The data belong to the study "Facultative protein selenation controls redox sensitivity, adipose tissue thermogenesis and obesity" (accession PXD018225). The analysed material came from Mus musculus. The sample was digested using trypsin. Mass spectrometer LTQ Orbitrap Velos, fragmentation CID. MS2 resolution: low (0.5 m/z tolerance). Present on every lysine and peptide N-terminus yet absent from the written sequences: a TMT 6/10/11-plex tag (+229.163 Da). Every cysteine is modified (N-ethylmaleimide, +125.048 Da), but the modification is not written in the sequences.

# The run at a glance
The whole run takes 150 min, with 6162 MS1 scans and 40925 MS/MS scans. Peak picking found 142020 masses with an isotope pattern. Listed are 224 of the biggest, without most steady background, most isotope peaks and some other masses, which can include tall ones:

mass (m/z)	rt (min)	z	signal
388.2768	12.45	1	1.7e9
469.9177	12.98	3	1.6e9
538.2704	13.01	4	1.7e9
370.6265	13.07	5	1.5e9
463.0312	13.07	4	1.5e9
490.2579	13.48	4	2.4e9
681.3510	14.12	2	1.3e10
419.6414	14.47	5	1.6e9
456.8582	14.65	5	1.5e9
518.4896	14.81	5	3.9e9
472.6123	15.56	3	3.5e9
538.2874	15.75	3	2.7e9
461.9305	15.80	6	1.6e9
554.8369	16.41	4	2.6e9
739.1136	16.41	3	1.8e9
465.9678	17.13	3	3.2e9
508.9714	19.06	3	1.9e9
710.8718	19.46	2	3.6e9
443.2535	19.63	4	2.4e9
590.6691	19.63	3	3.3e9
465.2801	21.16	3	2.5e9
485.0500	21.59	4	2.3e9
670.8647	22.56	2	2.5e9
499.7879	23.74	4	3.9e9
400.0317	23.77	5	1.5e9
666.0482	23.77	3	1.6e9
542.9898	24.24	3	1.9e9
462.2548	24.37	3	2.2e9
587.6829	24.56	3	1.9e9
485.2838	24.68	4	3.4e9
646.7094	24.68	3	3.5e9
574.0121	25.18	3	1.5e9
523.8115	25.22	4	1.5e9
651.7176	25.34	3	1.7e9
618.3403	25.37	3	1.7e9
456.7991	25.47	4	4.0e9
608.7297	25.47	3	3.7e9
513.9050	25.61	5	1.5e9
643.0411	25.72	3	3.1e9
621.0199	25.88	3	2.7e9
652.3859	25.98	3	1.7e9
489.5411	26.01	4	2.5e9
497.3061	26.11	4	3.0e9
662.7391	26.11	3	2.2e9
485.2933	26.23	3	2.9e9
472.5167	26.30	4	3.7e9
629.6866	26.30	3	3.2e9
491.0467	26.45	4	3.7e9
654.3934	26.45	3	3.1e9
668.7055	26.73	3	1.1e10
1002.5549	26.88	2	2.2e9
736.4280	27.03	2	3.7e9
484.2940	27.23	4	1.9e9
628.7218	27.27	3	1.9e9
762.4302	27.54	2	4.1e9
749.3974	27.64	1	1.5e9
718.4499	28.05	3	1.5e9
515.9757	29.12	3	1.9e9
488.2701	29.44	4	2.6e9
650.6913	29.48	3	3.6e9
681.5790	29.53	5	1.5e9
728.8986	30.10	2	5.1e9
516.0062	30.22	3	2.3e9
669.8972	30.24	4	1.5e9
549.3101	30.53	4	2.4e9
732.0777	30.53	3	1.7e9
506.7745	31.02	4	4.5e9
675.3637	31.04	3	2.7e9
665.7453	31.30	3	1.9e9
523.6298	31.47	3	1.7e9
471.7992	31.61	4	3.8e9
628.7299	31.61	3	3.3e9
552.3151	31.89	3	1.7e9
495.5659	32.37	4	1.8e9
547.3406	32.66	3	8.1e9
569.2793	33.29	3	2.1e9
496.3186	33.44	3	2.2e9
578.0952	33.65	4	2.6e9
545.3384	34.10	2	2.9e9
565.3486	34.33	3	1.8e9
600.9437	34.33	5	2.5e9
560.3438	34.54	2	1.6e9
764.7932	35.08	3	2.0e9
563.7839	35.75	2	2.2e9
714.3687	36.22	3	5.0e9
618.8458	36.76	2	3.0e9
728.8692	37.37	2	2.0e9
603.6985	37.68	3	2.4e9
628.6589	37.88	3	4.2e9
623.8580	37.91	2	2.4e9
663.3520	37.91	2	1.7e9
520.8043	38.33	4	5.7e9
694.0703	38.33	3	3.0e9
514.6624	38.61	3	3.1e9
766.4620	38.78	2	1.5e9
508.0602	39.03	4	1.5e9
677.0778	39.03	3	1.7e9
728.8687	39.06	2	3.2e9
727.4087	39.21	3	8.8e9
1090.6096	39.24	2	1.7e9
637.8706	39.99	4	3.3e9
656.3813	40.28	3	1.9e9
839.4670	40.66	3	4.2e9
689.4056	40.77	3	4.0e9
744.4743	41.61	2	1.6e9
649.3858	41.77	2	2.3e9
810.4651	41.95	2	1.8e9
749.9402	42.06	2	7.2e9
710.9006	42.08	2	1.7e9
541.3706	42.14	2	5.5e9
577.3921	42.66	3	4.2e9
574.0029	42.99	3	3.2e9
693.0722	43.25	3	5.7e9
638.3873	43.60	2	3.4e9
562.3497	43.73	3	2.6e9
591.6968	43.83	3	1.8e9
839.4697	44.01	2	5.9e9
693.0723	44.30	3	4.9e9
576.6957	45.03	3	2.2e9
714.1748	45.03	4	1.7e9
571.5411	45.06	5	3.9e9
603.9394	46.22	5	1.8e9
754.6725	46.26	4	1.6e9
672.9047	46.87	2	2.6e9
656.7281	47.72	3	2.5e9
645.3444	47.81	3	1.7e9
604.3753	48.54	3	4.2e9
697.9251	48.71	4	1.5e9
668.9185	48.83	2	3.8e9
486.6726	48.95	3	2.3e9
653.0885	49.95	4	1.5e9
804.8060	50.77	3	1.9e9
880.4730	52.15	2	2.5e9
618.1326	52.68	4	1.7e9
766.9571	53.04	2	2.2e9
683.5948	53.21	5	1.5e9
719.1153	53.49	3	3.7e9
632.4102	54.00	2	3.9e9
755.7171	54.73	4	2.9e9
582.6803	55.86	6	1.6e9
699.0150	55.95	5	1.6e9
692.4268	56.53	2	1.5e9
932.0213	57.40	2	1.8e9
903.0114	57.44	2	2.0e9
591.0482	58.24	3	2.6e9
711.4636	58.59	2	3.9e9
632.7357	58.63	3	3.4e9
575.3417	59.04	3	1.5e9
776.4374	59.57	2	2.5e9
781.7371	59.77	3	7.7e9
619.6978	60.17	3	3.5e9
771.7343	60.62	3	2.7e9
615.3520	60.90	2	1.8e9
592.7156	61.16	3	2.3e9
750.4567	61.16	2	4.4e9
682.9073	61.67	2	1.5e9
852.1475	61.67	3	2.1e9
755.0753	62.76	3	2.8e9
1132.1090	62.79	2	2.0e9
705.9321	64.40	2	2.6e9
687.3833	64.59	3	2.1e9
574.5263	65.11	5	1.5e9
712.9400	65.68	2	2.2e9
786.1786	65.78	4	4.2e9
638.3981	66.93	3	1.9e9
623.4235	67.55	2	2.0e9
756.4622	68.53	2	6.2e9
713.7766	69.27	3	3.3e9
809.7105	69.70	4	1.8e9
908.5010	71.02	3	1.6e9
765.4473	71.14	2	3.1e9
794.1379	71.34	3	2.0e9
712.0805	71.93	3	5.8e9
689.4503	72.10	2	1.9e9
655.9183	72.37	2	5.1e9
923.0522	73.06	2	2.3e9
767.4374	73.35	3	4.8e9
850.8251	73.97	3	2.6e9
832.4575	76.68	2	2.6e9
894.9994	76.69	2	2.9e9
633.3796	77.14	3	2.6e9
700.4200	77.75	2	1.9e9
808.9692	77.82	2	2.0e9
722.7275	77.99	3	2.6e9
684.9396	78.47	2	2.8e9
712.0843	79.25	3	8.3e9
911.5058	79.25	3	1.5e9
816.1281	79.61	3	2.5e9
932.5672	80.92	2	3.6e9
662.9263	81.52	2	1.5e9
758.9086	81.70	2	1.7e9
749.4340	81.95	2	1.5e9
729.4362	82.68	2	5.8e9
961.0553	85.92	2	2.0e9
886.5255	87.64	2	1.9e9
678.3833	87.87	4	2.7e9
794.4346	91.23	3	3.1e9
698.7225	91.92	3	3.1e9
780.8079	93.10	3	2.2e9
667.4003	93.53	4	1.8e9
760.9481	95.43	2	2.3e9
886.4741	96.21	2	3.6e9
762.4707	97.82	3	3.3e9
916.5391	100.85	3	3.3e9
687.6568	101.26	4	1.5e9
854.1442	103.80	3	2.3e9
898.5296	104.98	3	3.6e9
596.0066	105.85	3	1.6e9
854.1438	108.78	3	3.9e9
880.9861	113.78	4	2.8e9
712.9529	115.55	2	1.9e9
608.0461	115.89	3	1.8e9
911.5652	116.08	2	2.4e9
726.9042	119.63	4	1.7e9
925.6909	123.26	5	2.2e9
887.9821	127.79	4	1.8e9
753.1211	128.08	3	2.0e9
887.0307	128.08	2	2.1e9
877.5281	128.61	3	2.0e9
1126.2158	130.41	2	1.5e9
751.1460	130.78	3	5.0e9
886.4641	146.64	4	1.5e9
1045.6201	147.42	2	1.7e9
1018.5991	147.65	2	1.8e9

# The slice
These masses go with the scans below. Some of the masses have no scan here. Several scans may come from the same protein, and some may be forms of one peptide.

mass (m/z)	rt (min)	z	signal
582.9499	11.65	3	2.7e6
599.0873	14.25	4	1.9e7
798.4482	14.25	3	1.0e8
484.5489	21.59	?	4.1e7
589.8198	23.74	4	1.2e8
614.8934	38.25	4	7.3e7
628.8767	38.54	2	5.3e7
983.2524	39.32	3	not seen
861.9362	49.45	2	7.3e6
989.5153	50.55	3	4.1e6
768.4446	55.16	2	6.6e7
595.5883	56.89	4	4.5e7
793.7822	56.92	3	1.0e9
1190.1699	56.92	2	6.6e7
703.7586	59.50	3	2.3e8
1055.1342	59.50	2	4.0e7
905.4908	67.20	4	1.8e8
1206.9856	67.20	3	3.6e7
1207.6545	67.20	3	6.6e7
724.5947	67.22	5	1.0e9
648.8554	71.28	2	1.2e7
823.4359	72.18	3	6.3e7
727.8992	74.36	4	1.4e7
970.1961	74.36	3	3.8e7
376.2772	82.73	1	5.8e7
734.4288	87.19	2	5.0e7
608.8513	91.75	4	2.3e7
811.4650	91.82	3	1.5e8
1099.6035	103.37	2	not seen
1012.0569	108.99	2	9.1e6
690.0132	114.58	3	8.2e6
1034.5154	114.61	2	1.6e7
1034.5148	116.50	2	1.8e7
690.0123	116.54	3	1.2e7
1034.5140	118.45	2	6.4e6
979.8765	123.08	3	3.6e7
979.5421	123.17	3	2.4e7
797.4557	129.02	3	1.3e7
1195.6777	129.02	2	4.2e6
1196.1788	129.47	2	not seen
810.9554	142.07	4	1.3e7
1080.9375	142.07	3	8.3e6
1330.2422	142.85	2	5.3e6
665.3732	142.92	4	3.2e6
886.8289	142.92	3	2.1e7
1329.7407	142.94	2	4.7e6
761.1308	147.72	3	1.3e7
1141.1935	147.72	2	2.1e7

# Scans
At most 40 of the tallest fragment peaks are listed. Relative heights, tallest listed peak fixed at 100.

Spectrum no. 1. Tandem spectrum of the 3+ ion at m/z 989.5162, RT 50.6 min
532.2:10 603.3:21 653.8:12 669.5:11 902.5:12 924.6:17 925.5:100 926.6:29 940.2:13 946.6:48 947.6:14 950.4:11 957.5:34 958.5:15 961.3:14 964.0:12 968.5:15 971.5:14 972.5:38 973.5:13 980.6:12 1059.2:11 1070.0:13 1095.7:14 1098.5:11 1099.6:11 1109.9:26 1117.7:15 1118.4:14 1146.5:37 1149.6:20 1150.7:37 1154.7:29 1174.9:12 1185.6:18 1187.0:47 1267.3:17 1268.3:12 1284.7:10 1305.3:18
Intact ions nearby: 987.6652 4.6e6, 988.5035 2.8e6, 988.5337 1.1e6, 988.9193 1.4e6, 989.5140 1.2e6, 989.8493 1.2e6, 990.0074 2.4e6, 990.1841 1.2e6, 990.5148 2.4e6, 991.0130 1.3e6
Fragment matches: 961.3 = y9, 1098.5 = y10, 1185.6 = y11, 1284.7 = y12, 1149.6 = y23++, 1305.3 = y26++, 669.5 = b4, 924.6 = b7, 1267.3 = b23++, 532.2 = y5-NH3
Top hit: QPVDTPGLSTVASVTVSHQVQGDMAGR
Probability correct: 90%
From: Low-density lipoprotein receptor (Ldlr, P35951)

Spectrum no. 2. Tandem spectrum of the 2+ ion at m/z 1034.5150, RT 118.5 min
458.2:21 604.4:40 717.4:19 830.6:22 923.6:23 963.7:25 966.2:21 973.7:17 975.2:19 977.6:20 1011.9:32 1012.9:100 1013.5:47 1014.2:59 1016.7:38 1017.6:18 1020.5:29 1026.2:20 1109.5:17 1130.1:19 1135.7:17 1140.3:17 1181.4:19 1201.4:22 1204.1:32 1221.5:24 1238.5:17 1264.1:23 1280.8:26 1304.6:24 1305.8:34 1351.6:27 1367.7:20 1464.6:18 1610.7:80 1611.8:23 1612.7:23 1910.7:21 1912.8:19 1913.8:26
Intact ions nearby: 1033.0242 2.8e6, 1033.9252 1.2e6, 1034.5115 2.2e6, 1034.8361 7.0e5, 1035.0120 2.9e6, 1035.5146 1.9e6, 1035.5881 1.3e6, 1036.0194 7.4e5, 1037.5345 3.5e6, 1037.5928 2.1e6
Fragment matches: 604.4 = y2, 717.4 = y3, 830.6 = y4, 1610.7 = y9, 458.2 = b1, 1238.5 = b6, 1351.6 = b7, 1464.6 = b8, 1221.5 = b6-NH3, 1611.8 = y9 M+1
Top hit: CPCNCLLICK
Probability correct: 90%
From: Type 2 phosphatidylinositol 4,5-bisphosphate 4-phosphatase (Pip4p2, Q9CZX7) (or a close relative)

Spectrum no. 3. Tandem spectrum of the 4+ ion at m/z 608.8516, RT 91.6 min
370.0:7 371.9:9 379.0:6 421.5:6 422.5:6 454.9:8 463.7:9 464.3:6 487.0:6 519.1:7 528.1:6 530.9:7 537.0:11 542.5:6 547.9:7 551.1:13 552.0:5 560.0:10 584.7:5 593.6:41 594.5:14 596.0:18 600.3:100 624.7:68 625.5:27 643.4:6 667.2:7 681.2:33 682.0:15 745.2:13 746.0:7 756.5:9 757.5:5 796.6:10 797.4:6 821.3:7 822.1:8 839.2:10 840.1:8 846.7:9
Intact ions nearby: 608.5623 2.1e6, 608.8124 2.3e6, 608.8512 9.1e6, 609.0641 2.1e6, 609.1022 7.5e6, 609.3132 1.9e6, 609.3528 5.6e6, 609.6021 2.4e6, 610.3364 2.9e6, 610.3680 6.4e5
Fragment matches: 371.9 = y4++, 551.1 = y7++, 624.7 = y8++, 681.2 = y9++, 745.2 = y10++, 839.2 = y12++, 560.0 = y12+++, 542.5 = b3, 643.4 = b4, 756.5 = b5, 537.0 = b8++, 593.6 = b9++, 796.6 = b12++, 757.5 = b5 M+1
Top hit: LAQTLSTQLFQMVHTQK
Probability correct: 99%
From: Arfaptin-1 (Arfip1, G5E8V9)

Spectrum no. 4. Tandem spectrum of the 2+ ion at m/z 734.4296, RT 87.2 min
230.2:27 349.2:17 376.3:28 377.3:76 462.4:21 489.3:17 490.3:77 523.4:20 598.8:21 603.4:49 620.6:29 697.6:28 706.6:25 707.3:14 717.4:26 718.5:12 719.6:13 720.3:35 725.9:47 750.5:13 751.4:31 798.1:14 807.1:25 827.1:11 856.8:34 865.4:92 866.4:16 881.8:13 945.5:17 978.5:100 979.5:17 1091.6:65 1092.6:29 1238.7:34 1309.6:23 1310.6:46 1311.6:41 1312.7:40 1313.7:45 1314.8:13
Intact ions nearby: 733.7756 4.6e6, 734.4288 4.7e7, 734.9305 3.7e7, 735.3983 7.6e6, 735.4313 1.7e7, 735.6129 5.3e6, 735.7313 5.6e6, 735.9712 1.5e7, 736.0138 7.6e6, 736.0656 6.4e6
Fragment matches: 376.3 = y1, 523.4 = y2, 751.4 = y3, 865.4 = y4, 978.5 = y5, 1091.6 = y6, 377.3 = b1, 490.3 = b2, 603.4 = b3, 717.4 = b4, 945.5 = b5, 1092.6 = b6, 349.2 = a1, 462.4 = a2, 718.5 = b4 M+1, 866.4 = y4 M+1, 979.5 = y5 M+1
Top hit: FIINCFK
Probability correct: 99%
From: Motile sperm domain-containing protein 2 (Mospd2, Q9CWP6)

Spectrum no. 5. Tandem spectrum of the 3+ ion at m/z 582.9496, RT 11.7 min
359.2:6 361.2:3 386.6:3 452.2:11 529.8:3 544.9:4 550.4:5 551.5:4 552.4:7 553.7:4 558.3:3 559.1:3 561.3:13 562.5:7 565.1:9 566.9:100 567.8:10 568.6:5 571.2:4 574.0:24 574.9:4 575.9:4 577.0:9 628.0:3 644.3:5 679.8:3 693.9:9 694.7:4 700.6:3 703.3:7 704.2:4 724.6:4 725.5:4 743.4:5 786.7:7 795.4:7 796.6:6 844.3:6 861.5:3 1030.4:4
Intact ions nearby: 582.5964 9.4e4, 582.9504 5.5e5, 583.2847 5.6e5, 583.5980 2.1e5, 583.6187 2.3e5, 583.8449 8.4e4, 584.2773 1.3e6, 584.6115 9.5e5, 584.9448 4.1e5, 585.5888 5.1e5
Fragment matches: 361.2 = y3, 561.3 = y5, 359.2 = y6++, 452.2 = y8++, 552.4 = y10++, 644.3 = b3, 844.3 = b5, 1030.4 = b7, 693.9 = b10++, 743.4 = b11++, 577.0 = precursor-H2O+++
Top hit: GCEAEADRAEVSR
Probability correct: 99%
From: RRP12-like protein (Rrp12, Q6P5B0)

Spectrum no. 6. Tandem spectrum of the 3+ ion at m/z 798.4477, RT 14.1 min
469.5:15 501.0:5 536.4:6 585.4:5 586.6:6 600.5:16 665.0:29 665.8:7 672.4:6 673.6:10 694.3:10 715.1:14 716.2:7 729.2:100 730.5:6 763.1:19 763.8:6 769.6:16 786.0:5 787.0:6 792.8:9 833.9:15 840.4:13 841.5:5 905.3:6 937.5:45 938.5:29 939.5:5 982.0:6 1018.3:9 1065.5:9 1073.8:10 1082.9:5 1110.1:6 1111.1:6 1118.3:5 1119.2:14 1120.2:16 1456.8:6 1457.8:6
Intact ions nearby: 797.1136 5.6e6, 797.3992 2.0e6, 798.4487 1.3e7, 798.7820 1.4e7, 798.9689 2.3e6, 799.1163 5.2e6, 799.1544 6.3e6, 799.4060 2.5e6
Fragment matches: 585.4 = y5, 672.4 = y6, 840.4 = y8, 937.5 = y9, 469.5 = y9++, 1065.5 = y10, 501.0 = b5++, 536.4 = b6++, 600.5 = b7++, 665.0 = b8++, 1456.8 = b9, 729.2 = b9++, 905.3 = b13++, 1018.3 = b15++, 1110.1 = b17++, 792.8 = precursor-H2O+++, 841.5 = y8 M+1, 938.5 = y9 M+1, 1457.8 = b9 M+1
Top hit: STKPQAQEQPPASPEALR
Probability correct: 99%
From: Proline dehydrogenase 1, mitochondrial (Prodh, Q9WU79)

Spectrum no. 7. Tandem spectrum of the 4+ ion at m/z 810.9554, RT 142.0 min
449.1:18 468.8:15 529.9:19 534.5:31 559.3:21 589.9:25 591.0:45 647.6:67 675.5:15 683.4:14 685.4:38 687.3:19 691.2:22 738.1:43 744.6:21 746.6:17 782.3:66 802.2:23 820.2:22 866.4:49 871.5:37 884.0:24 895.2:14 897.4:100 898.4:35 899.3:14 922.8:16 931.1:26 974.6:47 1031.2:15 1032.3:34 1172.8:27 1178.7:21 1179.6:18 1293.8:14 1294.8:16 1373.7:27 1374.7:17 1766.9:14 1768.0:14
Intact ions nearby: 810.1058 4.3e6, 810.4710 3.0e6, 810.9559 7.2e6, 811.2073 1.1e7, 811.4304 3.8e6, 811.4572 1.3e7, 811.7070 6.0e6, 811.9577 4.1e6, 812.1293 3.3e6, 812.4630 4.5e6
Fragment matches: 559.3 = y5, 687.3 = y6, 897.4 = y8, 449.1 = y8++, 1178.7 = y11, 589.9 = y11++, 738.1 = y14++, 802.2 = y15++, 866.4 = y16++, 931.1 = y17++, 974.6 = y18++, 1031.2 = y19++, 683.4 = b4, 468.8 = b7++, 534.5 = b8++, 591.0 = b9++, 1293.8 = b10, 647.6 = b10++, 691.2 = b11++, 820.2 = b13++, 1766.9 = b14, 884.0 = b14++, 1032.3 = b17++, 1172.8 = b20++, 898.4 = y8 M+1, 1179.6 = y11 M+1, 1768.0 = b14 M+1
Top hit: IINLGPVMLISEEQPAQPALPIQPEGTR
Probability correct: 90%
From: Type 2 phosphatidylinositol 4,5-bisphosphate 4-phosphatase (Pip4p2, Q9CZX7)

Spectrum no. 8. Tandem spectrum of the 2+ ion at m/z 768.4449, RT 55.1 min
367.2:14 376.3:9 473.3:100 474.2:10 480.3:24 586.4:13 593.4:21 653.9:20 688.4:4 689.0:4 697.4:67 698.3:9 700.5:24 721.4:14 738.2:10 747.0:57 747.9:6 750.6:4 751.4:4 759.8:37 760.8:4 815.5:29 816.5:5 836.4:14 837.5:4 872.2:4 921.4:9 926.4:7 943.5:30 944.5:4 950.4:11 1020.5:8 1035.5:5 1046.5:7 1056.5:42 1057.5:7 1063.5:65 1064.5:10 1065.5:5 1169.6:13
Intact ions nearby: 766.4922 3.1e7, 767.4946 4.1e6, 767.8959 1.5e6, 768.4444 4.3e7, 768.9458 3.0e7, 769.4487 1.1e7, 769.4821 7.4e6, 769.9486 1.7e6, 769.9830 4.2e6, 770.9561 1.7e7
Fragment matches: none
Top hit: no peptide assigned

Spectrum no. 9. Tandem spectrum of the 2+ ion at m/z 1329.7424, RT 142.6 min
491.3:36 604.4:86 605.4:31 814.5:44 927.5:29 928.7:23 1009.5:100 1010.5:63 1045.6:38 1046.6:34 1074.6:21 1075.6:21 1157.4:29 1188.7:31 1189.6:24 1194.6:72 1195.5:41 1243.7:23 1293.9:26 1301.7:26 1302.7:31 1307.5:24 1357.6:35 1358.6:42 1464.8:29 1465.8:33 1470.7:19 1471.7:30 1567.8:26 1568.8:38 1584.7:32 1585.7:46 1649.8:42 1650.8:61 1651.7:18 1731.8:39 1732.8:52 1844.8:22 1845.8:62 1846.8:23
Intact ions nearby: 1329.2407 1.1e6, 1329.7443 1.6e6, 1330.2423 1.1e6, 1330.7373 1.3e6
Fragment matches: 1009.5 = y11, 1194.6 = y13, 1357.6 = y14, 1470.7 = y15, 1584.7 = y16, 1731.8 = y17, 1844.8 = y18, 491.3 = b2, 604.4 = b3, 814.5 = b5, 927.5 = b6, 1074.6 = b7, 1188.7 = b8, 1301.7 = b9, 1464.8 = b10, 1649.8 = b12, 1567.8 = y16-NH3, 1075.6 = y21-H2O++, 605.4 = b3 M+1, 1010.5 = y11 M+1, 1189.6 = b8 M+1, 1195.5 = y13 M+1, 1465.8 = b10 M+1, 1732.8 = y17 M+1
Top hit: NFLPILFNLYGQPVAAGEAAAPR
Probability correct: 90%
From: RRP12-like protein (Rrp12, Q6P5B0)

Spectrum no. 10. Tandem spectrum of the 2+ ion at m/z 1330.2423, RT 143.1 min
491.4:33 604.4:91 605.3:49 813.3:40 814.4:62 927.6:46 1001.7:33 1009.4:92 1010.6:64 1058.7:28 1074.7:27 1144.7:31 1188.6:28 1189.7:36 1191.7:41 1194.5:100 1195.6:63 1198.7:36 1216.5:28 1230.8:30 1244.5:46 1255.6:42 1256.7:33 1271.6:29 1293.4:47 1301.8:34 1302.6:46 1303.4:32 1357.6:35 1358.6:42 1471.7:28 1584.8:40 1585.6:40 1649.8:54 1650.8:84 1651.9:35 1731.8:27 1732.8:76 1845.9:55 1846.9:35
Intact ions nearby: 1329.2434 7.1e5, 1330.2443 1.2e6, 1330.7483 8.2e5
Fragment matches: 813.3 = y9, 1009.4 = y11, 1194.5 = y13, 1357.6 = y14, 1584.8 = y16, 1731.8 = y17, 491.4 = b2, 604.4 = b3, 814.4 = b5, 927.6 = b6, 1074.7 = b7, 1188.6 = b8, 1301.8 = b9, 1649.8 = b12, 1845.9 = b14, 1010.6 = y11 M+1, 1195.6 = y13 M+1, 1585.6 = y16 M+1, 1846.9 = b14 M+1
Top hit: NFLPILFNLYGQPVAAGEAAAPR with an M+1 precursor
Probability correct: 80%
Could also be: NFLPILFNLYGQ[Deamidated]PVAAGEAAAPR (prob. 5%)
From: RRP12-like protein (Rrp12, Q6P5B0)

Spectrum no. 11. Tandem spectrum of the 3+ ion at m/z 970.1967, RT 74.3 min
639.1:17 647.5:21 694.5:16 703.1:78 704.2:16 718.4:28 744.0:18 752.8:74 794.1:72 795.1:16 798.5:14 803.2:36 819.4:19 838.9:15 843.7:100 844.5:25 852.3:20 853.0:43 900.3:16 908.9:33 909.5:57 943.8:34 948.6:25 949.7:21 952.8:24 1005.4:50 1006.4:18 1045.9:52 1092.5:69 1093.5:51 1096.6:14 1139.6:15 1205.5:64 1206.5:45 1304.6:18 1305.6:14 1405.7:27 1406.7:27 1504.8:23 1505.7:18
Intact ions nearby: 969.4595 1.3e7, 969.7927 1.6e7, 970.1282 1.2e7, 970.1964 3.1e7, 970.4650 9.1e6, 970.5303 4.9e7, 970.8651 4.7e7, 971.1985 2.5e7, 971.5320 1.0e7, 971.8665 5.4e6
Fragment matches: 718.4 = y4, 819.4 = y5, 1005.4 = y7, 1092.5 = y8, 1205.5 = y9, 1304.6 = y10, 1405.7 = y11, 1504.8 = y12, 752.8 = y12++, 798.5 = b5, 1139.6 = b8, 639.1 = b9++, 803.2 = b12++, 852.3 = b13++, 909.5 = b14++, 952.8 = b15++, 1045.9 = b17++, 794.1 = b12-H2O++, 843.7 = b13-H2O++, 703.1 = b10++ or y11++, 1006.4 = y7 M+1, 1093.5 = y8 M+1, 1206.5 = y9 M+1, 1305.6 = y10 M+1, 1406.7 = y11 M+1, 1505.7 = y12 M+1
Top hit: ELVNLINNHQVTVISGETGCGK
Probability correct: 99%
From: ATP-dependent DNA/RNA helicase DHX36 (Dhx36, Q8VHK9)

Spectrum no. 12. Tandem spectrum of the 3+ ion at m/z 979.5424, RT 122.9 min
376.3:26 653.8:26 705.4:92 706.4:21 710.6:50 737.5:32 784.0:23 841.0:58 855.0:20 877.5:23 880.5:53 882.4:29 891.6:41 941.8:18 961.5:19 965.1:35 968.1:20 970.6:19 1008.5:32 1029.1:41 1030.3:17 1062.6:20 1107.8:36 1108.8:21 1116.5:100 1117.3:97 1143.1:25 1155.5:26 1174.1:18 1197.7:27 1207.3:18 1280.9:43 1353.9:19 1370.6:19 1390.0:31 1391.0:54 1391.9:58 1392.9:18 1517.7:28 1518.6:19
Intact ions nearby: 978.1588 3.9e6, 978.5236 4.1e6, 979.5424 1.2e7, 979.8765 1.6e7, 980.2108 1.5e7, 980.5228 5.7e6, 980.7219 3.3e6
Fragment matches: 376.3 = y1, 880.5 = y4, 1008.5 = y5, 1155.5 = y6, 1370.6 = y8, 1517.7 = y9, 1116.5 = y13++, 1174.1 = y14++, 1280.9 = y16++, 705.4 = b4, 1062.6 = b5, 653.8 = b7++, 710.6 = b8++, 784.0 = b9++, 841.0 = b10++, 891.6 = b11++, 965.1 = b12++, 1029.1 = b13++, 1143.1 = b14++, 882.4 = b11-H2O++, 706.4 = b4 M+1, 1518.6 = y9 M+1
Top hit: FNVDKPFIFNTFQCYLK
Probability correct: 99%
From: Proline dehydrogenase 1, mitochondrial (Prodh, Q9WU79)

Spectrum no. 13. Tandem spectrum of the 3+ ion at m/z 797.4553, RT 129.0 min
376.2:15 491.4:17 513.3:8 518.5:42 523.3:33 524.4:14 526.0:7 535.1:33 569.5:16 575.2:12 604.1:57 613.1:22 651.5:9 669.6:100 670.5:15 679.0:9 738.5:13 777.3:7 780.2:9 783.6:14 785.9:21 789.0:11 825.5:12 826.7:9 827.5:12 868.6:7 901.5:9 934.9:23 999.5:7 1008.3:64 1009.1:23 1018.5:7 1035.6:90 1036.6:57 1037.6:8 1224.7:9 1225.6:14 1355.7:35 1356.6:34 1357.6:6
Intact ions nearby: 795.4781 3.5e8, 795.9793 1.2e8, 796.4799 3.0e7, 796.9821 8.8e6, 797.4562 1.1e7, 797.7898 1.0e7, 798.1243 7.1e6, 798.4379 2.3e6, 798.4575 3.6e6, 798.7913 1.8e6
Fragment matches: 376.2 = y1, 523.3 = y2, 651.5 = y3, 738.5 = y4, 825.5 = y5, 1035.6 = y7, 518.5 = y7++, 575.2 = y8++, 868.6 = b5, 491.4 = b6++, 1355.7 = b10, 783.6 = b12++, 934.9 = b15++, 1008.3 = b16++, 1018.5 = y7-NH3, 569.5 = b8-H2O++, 1224.7 = b9-H2O, 669.6 = b10-H2O++, 524.4 = y2 M+1, 1036.6 = y7 M+1, 1356.6 = b10 M+1
Top hit: SPLCLLSSSLPLSSQFK
Probability correct: 99%
From: Protein ELYS (Ahctf1, Q8CJF7)

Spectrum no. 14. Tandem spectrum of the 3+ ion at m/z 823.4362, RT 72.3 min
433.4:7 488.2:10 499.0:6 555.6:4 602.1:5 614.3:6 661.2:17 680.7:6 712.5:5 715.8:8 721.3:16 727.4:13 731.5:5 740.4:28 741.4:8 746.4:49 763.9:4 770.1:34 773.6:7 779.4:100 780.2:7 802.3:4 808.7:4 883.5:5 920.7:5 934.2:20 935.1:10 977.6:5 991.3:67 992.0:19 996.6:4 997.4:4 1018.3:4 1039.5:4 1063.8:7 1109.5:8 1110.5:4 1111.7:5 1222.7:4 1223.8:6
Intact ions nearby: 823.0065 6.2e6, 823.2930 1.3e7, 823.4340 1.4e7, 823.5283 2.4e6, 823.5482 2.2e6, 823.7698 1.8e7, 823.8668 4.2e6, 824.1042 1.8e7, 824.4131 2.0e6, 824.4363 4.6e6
Fragment matches: 488.2 = y5, 602.1 = y6, 1063.8 = y19++, 883.5 = b6, 996.6 = b7, 1222.7 = b9, 715.8 = b11++, 934.2 = b14++, 991.3 = b15++, 661.2 = b15+++, 1039.5 = b16++, 727.4 = b17+++, 746.4 = b18+++, 779.4 = b19+++, 721.3 = y7-H2O or b17-H2O+++
Top hit: IPEQSVLLLHACAHNPTGVD
Probability correct: 99%
From: Aspartate aminotransferase, mitochondrial (Got2, P05202)

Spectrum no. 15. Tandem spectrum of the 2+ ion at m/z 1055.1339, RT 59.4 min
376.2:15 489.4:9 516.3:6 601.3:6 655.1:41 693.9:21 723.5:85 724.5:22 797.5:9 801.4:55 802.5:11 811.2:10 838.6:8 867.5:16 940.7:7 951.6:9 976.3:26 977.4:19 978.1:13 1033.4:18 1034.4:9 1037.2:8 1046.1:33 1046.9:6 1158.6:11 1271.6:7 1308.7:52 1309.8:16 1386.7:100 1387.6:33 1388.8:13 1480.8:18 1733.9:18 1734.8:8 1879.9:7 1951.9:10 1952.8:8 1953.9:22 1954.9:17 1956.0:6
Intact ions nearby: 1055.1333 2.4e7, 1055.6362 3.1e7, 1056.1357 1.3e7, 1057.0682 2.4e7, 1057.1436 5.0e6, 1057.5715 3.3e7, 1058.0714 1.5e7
Fragment matches: 376.2 = y1, 489.4 = y2, 723.5 = y4, 838.6 = y5, 951.6 = y6, 1308.7 = y7, 655.1 = y7++, 1480.8 = y9, 797.5 = y10++, 516.3 = b3, 801.4 = b6, 1158.6 = b7, 1271.6 = b8, 1386.7 = b9, 693.9 = b9++, 811.2 = b11++, 1733.9 = b12, 867.5 = b12++, 601.3 = a4, 1046.1 = precursor-H2O++, 1046.9 = precursor-NH3++, 724.5 = y4 M+1, 802.5 = b6 M+1, 1309.8 = y7 M+1, 1387.6 = b9 M+1, 1734.8 = b12 M+1
Top hit: GTQLGDKLDSFIK
Probability correct: 99%
From: Guided entry of tail-anchored proteins factor CAMLG (Camlg, P49070)

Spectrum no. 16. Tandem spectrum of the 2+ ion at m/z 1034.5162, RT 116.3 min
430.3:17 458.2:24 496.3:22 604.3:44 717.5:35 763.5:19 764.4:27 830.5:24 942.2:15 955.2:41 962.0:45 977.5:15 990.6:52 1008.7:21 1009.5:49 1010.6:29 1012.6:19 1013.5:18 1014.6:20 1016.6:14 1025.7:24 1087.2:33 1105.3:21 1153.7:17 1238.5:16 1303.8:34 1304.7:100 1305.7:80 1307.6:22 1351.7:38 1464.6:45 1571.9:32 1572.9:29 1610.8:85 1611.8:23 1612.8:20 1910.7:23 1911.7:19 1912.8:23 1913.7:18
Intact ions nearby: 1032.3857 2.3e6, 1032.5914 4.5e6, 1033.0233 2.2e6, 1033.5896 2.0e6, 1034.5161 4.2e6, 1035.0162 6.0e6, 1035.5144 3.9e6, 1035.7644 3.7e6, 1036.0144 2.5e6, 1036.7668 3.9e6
The same precursor as scan 2, but 2 min earlier. Shared peaks include that scan's b1, b6, b7, b8, y2, y3, y4 and y9.
Fragment matches: 604.3 = y2, 717.5 = y3, 830.5 = y4, 1610.8 = y9, 458.2 = b1, 1238.5 = b6, 1351.7 = b7, 1464.6 = b8, 1153.7 = y6-H2O, 430.3 = a1, 1025.7 = precursor-H2O++, 1611.8 = y9 M+1
Top hit: CPCNCLLICK
Probability correct: 90%
From: Type 2 phosphatidylinositol 4,5-bisphosphate 4-phosphatase (Pip4p2, Q9CZX7) (or a close relative)

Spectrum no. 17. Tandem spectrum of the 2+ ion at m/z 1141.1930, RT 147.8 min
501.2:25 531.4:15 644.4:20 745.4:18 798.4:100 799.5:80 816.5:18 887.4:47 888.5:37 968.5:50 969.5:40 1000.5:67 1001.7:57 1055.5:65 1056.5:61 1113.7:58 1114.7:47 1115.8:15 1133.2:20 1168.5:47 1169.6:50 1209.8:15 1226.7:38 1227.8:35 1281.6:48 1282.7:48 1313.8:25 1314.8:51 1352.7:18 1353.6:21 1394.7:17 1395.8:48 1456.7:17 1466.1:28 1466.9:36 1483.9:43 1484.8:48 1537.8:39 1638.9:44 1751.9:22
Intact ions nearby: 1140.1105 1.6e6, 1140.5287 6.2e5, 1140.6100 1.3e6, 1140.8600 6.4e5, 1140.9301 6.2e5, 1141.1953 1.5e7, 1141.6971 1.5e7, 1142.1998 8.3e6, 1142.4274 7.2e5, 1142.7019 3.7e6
Fragment matches: 501.2 = y4, 968.5 = y9, 1055.5 = y10, 1168.5 = y11, 1281.6 = y12, 1394.7 = y13, 531.4 = b3, 644.4 = b4, 745.4 = b5, 816.5 = b6, 887.4 = b7, 1000.5 = b8, 1113.7 = b9, 1226.7 = b10, 1313.8 = b11, 1483.9 = b13, 1352.7 = b12-H2O, 798.4 = y7 or b6-H2O, 969.5 = y9 M+1, 1114.7 = b9 M+1, 1227.8 = b10 M+1, 1282.7 = y12 M+1, 1484.8 = b13 M+1
Top hit: TTVLTAALLLSGIPAEVINR
Probability correct: 99%
From: Guided entry of tail-anchored proteins factor CAMLG (Camlg, P49070)

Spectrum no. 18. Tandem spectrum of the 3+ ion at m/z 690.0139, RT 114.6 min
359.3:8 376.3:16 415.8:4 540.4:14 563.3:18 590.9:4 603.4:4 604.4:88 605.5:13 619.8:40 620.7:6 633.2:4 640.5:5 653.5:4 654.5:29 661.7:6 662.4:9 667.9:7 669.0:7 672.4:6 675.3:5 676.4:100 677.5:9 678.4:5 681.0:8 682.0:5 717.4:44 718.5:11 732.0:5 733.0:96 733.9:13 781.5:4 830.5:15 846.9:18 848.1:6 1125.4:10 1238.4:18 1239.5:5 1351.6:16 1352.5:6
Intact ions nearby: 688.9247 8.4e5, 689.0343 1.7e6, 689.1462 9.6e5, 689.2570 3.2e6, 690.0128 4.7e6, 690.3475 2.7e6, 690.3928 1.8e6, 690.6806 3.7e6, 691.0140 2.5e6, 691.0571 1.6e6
The same neutral mass as scan 16, in a different charge state, but 2 min earlier. Shared peaks include that scan's b6, b7, y2, y3 and y4.
Fragment matches: 376.3 = y1, 604.4 = y2, 717.4 = y3, 830.5 = y4, 415.8 = y4++, 1125.4 = b5, 563.3 = b5++, 1238.4 = b6, 619.8 = b6++, 1351.6 = b7, 676.4 = b7++, 733.0 = b8++, 846.9 = b9++, 605.5 = y2 M+1, 718.5 = y3 M+1, 1239.5 = b6 M+1, 1352.5 = b7 M+1
Top hit: CPCNCLLICK
Probability correct: 99%
From: Type 2 phosphatidylinositol 4,5-bisphosphate 4-phosphatase (Pip4p2, Q9CZX7) (or a close relative)

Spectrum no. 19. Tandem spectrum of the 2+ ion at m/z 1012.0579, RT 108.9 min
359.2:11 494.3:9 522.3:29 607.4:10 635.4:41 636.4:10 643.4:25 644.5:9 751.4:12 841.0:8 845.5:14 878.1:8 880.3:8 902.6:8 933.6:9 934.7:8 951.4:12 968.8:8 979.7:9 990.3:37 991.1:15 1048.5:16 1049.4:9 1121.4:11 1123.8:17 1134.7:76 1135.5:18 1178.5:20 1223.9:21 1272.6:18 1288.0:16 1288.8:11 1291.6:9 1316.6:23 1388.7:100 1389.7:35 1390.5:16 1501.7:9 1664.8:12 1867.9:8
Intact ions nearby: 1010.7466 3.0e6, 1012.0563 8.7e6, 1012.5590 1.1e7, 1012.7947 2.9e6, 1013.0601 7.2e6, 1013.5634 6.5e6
Fragment matches: 751.4 = y3, 880.3 = y4, 951.4 = y5, 1121.4 = y7, 1178.5 = y8, 1291.6 = y9, 1388.7 = y10, 1501.7 = y11, 1664.8 = y12, 359.2 = b1, 522.3 = b2, 635.4 = b3, 845.5 = b5, 902.6 = b6, 1272.6 = b10, 494.3 = a2, 607.4 = a3, 636.4 = b3 M+1, 1389.7 = y10 M+1
Top hit: EYLPIGGLAEFCK
Probability correct: 99%
From: Aspartate aminotransferase, mitochondrial (Got2, P05202)

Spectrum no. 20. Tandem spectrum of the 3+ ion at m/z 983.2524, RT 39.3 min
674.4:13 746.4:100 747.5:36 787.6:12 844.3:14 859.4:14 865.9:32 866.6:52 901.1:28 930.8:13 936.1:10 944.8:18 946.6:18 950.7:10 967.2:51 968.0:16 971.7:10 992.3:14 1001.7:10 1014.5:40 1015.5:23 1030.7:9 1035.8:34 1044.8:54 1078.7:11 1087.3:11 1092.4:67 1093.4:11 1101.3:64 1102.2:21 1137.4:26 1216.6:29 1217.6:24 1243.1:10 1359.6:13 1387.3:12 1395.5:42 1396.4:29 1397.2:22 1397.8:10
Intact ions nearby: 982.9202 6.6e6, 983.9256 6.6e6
Fragment matches: 746.4 = y5, 859.4 = y6, 946.6 = y7, 865.9 = y12++, 967.2 = y14++, 1137.4 = y17++, 674.4 = b2, 1014.5 = b5, 1216.6 = b7, 787.6 = b8++, 844.3 = b9++, 901.1 = b10++, 944.8 = b11++, 1044.8 = b13++, 1101.3 = b14++, 1243.1 = b17++, 1035.8 = b13-H2O++, 747.5 = y5 M+1, 1015.5 = b5 M+1, 1217.6 = b7 M+1
Top hit: SKPQDSDKLNSLSIPSVSK with an M+1 precursor
Probability correct: 98%
From: Guided entry of tail-anchored proteins factor CAMLG (Camlg, P49070)

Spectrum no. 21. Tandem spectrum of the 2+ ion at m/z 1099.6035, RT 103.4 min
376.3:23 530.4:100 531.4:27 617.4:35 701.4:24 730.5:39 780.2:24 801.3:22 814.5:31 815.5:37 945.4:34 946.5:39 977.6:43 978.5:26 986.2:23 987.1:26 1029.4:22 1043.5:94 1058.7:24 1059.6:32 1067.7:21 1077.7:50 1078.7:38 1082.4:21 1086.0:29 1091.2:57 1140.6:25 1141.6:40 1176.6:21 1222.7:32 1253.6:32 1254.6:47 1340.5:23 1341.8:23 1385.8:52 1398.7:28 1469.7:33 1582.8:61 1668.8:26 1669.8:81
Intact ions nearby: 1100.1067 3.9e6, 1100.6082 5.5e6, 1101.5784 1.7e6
Fragment matches: 376.3 = y1, 530.4 = y3, 617.4 = y4, 730.5 = y5, 1058.7 = y8, 1669.8 = y13, 701.4 = b4, 814.5 = b5, 977.6 = b6, 1140.6 = b7, 1253.6 = b8, 1668.8 = b12, 531.4 = y3 M+1, 978.5 = b6 M+1
Top hit: ACTALYYLSQLSPGK
Probability correct: 99%
From: Quinone oxidoreductase-like protein 1 (Cryzl1, Q921W4)

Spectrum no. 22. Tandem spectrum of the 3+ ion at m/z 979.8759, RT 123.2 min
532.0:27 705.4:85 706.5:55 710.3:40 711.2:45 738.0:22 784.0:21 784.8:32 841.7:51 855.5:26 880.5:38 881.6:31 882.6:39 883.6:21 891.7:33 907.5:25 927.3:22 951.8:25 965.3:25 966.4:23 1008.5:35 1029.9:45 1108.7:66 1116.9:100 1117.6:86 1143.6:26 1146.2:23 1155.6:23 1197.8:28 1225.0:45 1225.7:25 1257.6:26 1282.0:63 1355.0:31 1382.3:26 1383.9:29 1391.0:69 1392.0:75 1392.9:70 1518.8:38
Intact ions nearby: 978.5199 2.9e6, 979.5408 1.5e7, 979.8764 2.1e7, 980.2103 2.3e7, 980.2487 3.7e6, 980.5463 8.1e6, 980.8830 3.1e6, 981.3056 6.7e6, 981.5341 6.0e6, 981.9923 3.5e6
Compared with scan 12, this peptide measures about 1.00 Da heavier. The peaks in common include that scan's b4, b8++, b9++, y4, y5, y6 and y13++.
Fragment matches: 880.5 = y4, 1008.5 = y5, 1155.6 = y6, 1518.8 = y9, 1116.9 = y13++, 705.4 = b4, 532.0 = b5++, 710.3 = b8++, 784.0 = b9++, 841.7 = b10++, 1029.9 = b13++, 1143.6 = b14++, 1225.0 = b15++, 1282.0 = b16++
Top hit: FNVDKPFIFN[Deamidated]TFQCYLK
Probability correct: 85%
From: Proline dehydrogenase 1, mitochondrial (Prodh, Q9WU79)

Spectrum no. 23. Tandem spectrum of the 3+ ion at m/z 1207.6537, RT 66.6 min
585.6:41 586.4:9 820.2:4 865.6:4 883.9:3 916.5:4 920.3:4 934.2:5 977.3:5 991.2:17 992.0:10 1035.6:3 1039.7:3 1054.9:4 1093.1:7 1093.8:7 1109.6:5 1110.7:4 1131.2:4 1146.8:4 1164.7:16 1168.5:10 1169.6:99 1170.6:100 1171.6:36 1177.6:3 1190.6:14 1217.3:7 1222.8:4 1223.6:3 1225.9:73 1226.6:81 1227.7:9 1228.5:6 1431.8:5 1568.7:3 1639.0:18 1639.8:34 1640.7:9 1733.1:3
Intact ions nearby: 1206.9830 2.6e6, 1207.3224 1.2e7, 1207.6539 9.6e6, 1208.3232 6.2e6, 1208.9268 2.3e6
Fragment matches: 916.5 = y5, 1169.6 = y7, 820.2 = y12++, 1093.1 = y26+++, 1109.6 = b8, 1222.8 = b9, 991.2 = b15++, 1039.7 = b16++, 1168.5 = b19++, 1225.9 = b20++, 977.3 = b24+++, 1639.0 = y26++ or y12, 1110.7 = b8 M+1, 1223.6 = b9 M+1
Top hit: IPEQSVLLLHACAHNPTGVDPRPEQWK with an M+2 precursor
Probability correct: 80%
Could also be: IPEQSVLLLHACAHN[Deamidated]PTGVDPRPEQWK with an M+1 precursor (prob. 5%)
From: Aspartate aminotransferase, mitochondrial (Got2, P05202)

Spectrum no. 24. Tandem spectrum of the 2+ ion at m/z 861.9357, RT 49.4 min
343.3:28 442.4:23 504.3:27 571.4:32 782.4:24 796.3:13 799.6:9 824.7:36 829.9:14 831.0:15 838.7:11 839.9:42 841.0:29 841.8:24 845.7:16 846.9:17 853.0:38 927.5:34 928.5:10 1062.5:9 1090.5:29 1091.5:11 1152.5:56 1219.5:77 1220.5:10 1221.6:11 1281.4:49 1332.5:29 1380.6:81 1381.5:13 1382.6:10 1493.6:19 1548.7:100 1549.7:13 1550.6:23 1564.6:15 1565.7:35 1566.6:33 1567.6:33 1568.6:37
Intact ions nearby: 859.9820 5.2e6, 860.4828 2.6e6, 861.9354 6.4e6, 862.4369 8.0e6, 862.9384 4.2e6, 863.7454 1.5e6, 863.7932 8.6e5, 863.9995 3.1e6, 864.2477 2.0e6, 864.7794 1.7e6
Fragment matches: 504.3 = y4, 796.3 = y6, 1152.5 = y8, 1281.4 = y9, 1380.6 = y10, 343.3 = b1, 442.4 = b2, 571.4 = b3, 799.6 = b4, 927.5 = b5, 1090.5 = b6, 1219.5 = b7, 1332.5 = b8, 1548.7 = b10, 782.4 = b4-NH3, 1062.5 = a6, 853.0 = precursor-H2O++, 928.5 = b5 M+1, 1091.5 = b6 M+1, 1220.5 = b7 M+1, 1381.5 = y10 M+1, 1549.7 = b10 M+1
Top hit: LVECQYELTDR
Probability correct: 99%
From: ARF GTPase-activating protein GIT1 (Git1, Q68FF6)

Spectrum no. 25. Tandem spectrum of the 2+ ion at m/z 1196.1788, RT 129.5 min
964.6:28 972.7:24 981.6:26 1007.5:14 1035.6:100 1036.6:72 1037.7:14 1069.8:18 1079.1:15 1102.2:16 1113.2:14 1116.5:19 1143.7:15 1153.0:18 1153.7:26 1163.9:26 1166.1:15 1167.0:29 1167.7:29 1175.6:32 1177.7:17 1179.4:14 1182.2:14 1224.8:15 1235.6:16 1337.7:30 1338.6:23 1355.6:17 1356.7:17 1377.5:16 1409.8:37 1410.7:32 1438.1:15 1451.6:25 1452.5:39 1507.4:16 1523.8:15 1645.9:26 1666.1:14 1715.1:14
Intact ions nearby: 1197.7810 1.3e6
Fragment matches: 1035.6 = y7, 1235.6 = y9, 1409.8 = y11, 981.6 = b6, 1355.6 = b10, 1452.5 = b11, 1337.7 = b10-H2O, 1036.6 = y7 M+1, 1338.6 = b10-H2O M+1, 1356.7 = b10 M+1, 1410.7 = y11 M+1
Top hit: SPLCLLSSSLPLSSQFK with an M+1 precursor
Probability correct: 55%
From: Protein ELYS (Ahctf1, Q8CJF7), if the peptide is right

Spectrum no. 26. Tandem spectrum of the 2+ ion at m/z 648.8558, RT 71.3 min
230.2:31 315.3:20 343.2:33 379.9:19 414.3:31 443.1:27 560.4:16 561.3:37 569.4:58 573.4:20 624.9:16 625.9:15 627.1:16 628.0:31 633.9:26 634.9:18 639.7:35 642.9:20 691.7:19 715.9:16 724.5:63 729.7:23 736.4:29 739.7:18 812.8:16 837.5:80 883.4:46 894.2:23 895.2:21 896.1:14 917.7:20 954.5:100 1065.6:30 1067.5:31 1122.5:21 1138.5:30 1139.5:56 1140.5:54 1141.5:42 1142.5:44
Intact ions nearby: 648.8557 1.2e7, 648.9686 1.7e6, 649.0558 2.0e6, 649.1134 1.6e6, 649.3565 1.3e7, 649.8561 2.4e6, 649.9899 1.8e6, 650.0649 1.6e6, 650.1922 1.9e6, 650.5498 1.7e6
Fragment matches: 573.4 = y4, 736.4 = y5, 883.4 = y6, 954.5 = y7, 343.2 = b1, 414.3 = b2, 561.3 = b3, 724.5 = b4, 837.5 = b5, 1065.6 = b6, 1122.5 = b7, 443.1 = y3-NH3, 315.3 = a1, 639.7 = precursor-H2O++
Top hit: LAFYLCGR
Probability correct: 99%
From: ARF GTPase-activating protein GIT1 (Git1, Q68FF6) (or a close relative)

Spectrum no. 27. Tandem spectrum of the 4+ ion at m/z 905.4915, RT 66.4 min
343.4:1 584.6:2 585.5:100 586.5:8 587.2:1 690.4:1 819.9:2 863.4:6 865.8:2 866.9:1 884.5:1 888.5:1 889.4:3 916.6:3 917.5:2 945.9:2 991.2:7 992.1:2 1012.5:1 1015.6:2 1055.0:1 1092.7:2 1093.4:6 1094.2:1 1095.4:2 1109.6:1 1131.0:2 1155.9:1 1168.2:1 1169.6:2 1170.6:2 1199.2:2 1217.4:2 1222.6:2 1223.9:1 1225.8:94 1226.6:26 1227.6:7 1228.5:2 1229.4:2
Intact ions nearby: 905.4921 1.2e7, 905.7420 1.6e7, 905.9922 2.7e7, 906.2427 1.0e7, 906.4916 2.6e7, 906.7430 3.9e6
Fragment matches: 916.6 = y5, 1169.6 = y7, 1199.2 = y18++, 1222.6 = b9, 991.2 = b15++, 1225.8 = b20++, 585.5 = y7++ or y13+++, 917.5 = y5 M+1, 1170.6 = y7 M+1
Top hit: IPEQSVLLLHACAHNPTGVDPRPEQWK
Probability correct: 99%
From: Aspartate aminotransferase, mitochondrial (Got2, P05202)

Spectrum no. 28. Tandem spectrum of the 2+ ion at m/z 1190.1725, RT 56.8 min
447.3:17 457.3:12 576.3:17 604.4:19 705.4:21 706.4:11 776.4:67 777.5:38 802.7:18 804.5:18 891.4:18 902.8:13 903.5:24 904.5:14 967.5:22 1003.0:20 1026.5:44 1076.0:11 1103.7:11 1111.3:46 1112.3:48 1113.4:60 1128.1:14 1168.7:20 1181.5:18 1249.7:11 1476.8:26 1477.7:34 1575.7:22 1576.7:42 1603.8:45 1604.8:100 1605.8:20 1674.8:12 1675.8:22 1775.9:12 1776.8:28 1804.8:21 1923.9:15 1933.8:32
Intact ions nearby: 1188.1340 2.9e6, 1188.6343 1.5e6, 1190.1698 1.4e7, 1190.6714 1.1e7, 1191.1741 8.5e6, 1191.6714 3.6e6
Fragment matches: 447.3 = y2, 576.3 = y3, 776.4 = y5, 891.4 = y6, 1476.8 = y8, 1575.7 = y9, 1775.9 = y11, 1026.5 = y14++, 457.3 = b3, 604.4 = b4, 804.5 = b6, 903.5 = b7, 1603.8 = b10, 705.4 = y4 or b5, 1674.8 = y10 or b11, 777.5 = y5 M+1, 904.5 = b7 M+1
Top hit: VGAFTVVCKDAEEAK
Probability correct: 99%
From: Aspartate aminotransferase, mitochondrial (Got2, P05202)

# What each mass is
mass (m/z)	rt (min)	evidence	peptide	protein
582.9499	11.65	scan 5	GCEAEADRAEVSR	Rrp12
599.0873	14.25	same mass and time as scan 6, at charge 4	STKPQAQEQPPASPEALR	Prodh
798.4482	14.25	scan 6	STKPQAQEQPPASPEALR	Prodh
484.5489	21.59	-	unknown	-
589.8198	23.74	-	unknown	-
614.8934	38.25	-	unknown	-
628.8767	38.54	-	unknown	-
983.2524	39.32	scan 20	SKPQDSDKLNSLSIPSVSK with an M+1 precursor	Camlg
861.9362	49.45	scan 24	LVECQYELTDR	Git1
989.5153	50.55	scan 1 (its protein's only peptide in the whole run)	QPVDTPGLSTVASVTVSHQVQGDMAGR	Ldlr (rests on one peptide)
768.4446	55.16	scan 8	unknown	-
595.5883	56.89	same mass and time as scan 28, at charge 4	VGAFTVVCKDAEEAK	Got2
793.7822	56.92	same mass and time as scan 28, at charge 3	VGAFTVVCKDAEEAK	Got2
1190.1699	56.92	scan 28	VGAFTVVCKDAEEAK	Got2
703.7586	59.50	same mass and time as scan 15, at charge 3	GTQLGDKLDSFIK	Camlg
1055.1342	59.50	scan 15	GTQLGDKLDSFIK	Camlg
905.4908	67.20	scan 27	IPEQSVLLLHACAHNPTGVDPRPEQWK	Got2
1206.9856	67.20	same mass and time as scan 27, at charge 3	IPEQSVLLLHACAHNPTGVDPRPEQWK	Got2
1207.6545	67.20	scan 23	IPEQSVLLLHACAHNPTGVDPRPEQWK with an M+2 precursor (uncertain)	Got2
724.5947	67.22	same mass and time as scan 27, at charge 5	IPEQSVLLLHACAHNPTGVDPRPEQWK	Got2
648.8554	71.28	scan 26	LAFYLCGR	Git1 (or a close relative)
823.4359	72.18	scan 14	IPEQSVLLLHACAHNPTGVD	Got2
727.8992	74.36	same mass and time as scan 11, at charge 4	ELVNLINNHQVTVISGETGCGK	Dhx36
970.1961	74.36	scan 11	ELVNLINNHQVTVISGETGCGK	Dhx36
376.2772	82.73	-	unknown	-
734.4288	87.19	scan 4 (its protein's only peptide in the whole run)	FIINCFK	Mospd2 (rests on one peptide)
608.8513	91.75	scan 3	LAQTLSTQLFQMVHTQK	Arfip1
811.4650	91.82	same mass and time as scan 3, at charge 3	LAQTLSTQLFQMVHTQK	Arfip1
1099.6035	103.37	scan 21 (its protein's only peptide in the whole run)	ACTALYYLSQLSPGK	Cryzl1 (rests on one peptide)
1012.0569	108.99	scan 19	EYLPIGGLAEFCK	Got2
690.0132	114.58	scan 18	CPCNCLLICK	Pip4p2 (or a close relative)
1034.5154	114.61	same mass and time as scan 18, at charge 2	CPCNCLLICK	Pip4p2 (or a close relative)
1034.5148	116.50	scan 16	CPCNCLLICK	Pip4p2 (or a close relative)
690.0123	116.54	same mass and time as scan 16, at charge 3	CPCNCLLICK	Pip4p2 (or a close relative)
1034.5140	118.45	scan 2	CPCNCLLICK	Pip4p2 (or a close relative)
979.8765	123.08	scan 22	FNVDKPFIFN[Deamidated]TFQCYLK	Prodh
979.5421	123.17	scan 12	FNVDKPFIFNTFQCYLK	Prodh
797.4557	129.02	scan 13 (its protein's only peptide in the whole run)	SPLCLLSSSLPLSSQFK	Ahctf1 (rests on one peptide)
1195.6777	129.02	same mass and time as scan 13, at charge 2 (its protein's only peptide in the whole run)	SPLCLLSSSLPLSSQFK	Ahctf1 (rests on one peptide)
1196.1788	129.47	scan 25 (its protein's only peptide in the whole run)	SPLCLLSSSLPLSSQFK with an M+1 precursor (uncertain)	Ahctf1, if the peptide is right (rests on one peptide)
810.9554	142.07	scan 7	IINLGPVMLISEEQPAQPALPIQPEGTR	Pip4p2
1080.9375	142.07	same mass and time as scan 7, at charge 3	IINLGPVMLISEEQPAQPALPIQPEGTR	Pip4p2
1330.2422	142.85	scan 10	NFLPILFNLYGQPVAAGEAAAPR with an M+1 precursor (uncertain)	Rrp12
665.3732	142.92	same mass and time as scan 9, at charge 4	NFLPILFNLYGQPVAAGEAAAPR	Rrp12
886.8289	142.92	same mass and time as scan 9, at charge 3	NFLPILFNLYGQPVAAGEAAAPR	Rrp12
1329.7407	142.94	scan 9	NFLPILFNLYGQPVAAGEAAAPR	Rrp12
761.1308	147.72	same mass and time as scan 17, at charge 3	TTVLTAALLLSGIPAEVINR	Camlg
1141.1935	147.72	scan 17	TTVLTAALLLSGIPAEVINR	Camlg

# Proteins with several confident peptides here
- Scans 2, 7, 16 and 18: 2 peptides of Type 2 phosphatidylinositol 4,5-bisphosphate 4-phosphatase (Pip4p2, Q9CZX7). These scans cover residues 99-108 and 124-151 of its 257 residues. 1 of the peptides could also come from a close relative.
- Scans 5, 9 and 10: 2 peptides of RRP12-like protein (Rrp12, Q6P5B0). These scans cover residues 673-685 and 689-711 of its 1295 residues.
- Scans 6, 12 and 22: 2 peptides of Proline dehydrogenase 1, mitochondrial (Prodh, Q9WU79). These scans cover residues 20-37 and 400-416 of its 599 residues.
- Scans 14, 19, 23, 27 and 28: 4 peptides of Aspartate aminotransferase, mitochondrial (Got2, P05202). These scans cover residues 95-107, 201-227 and 288-302 of its 430 residues.
- Scans 15, 17 and 20: 3 peptides of Guided entry of tail-anchored proteins factor CAMLG (Camlg, P49070). These scans cover residues 63-81, 105-117 and 238-257 of its 294 residues.
- Scans 24 and 26: 2 peptides of ARF GTPase-activating protein GIT1 (Git1, Q68FF6). These scans cover residues 219-237 of its 770 residues. 1 of the peptides could also come from a close relative.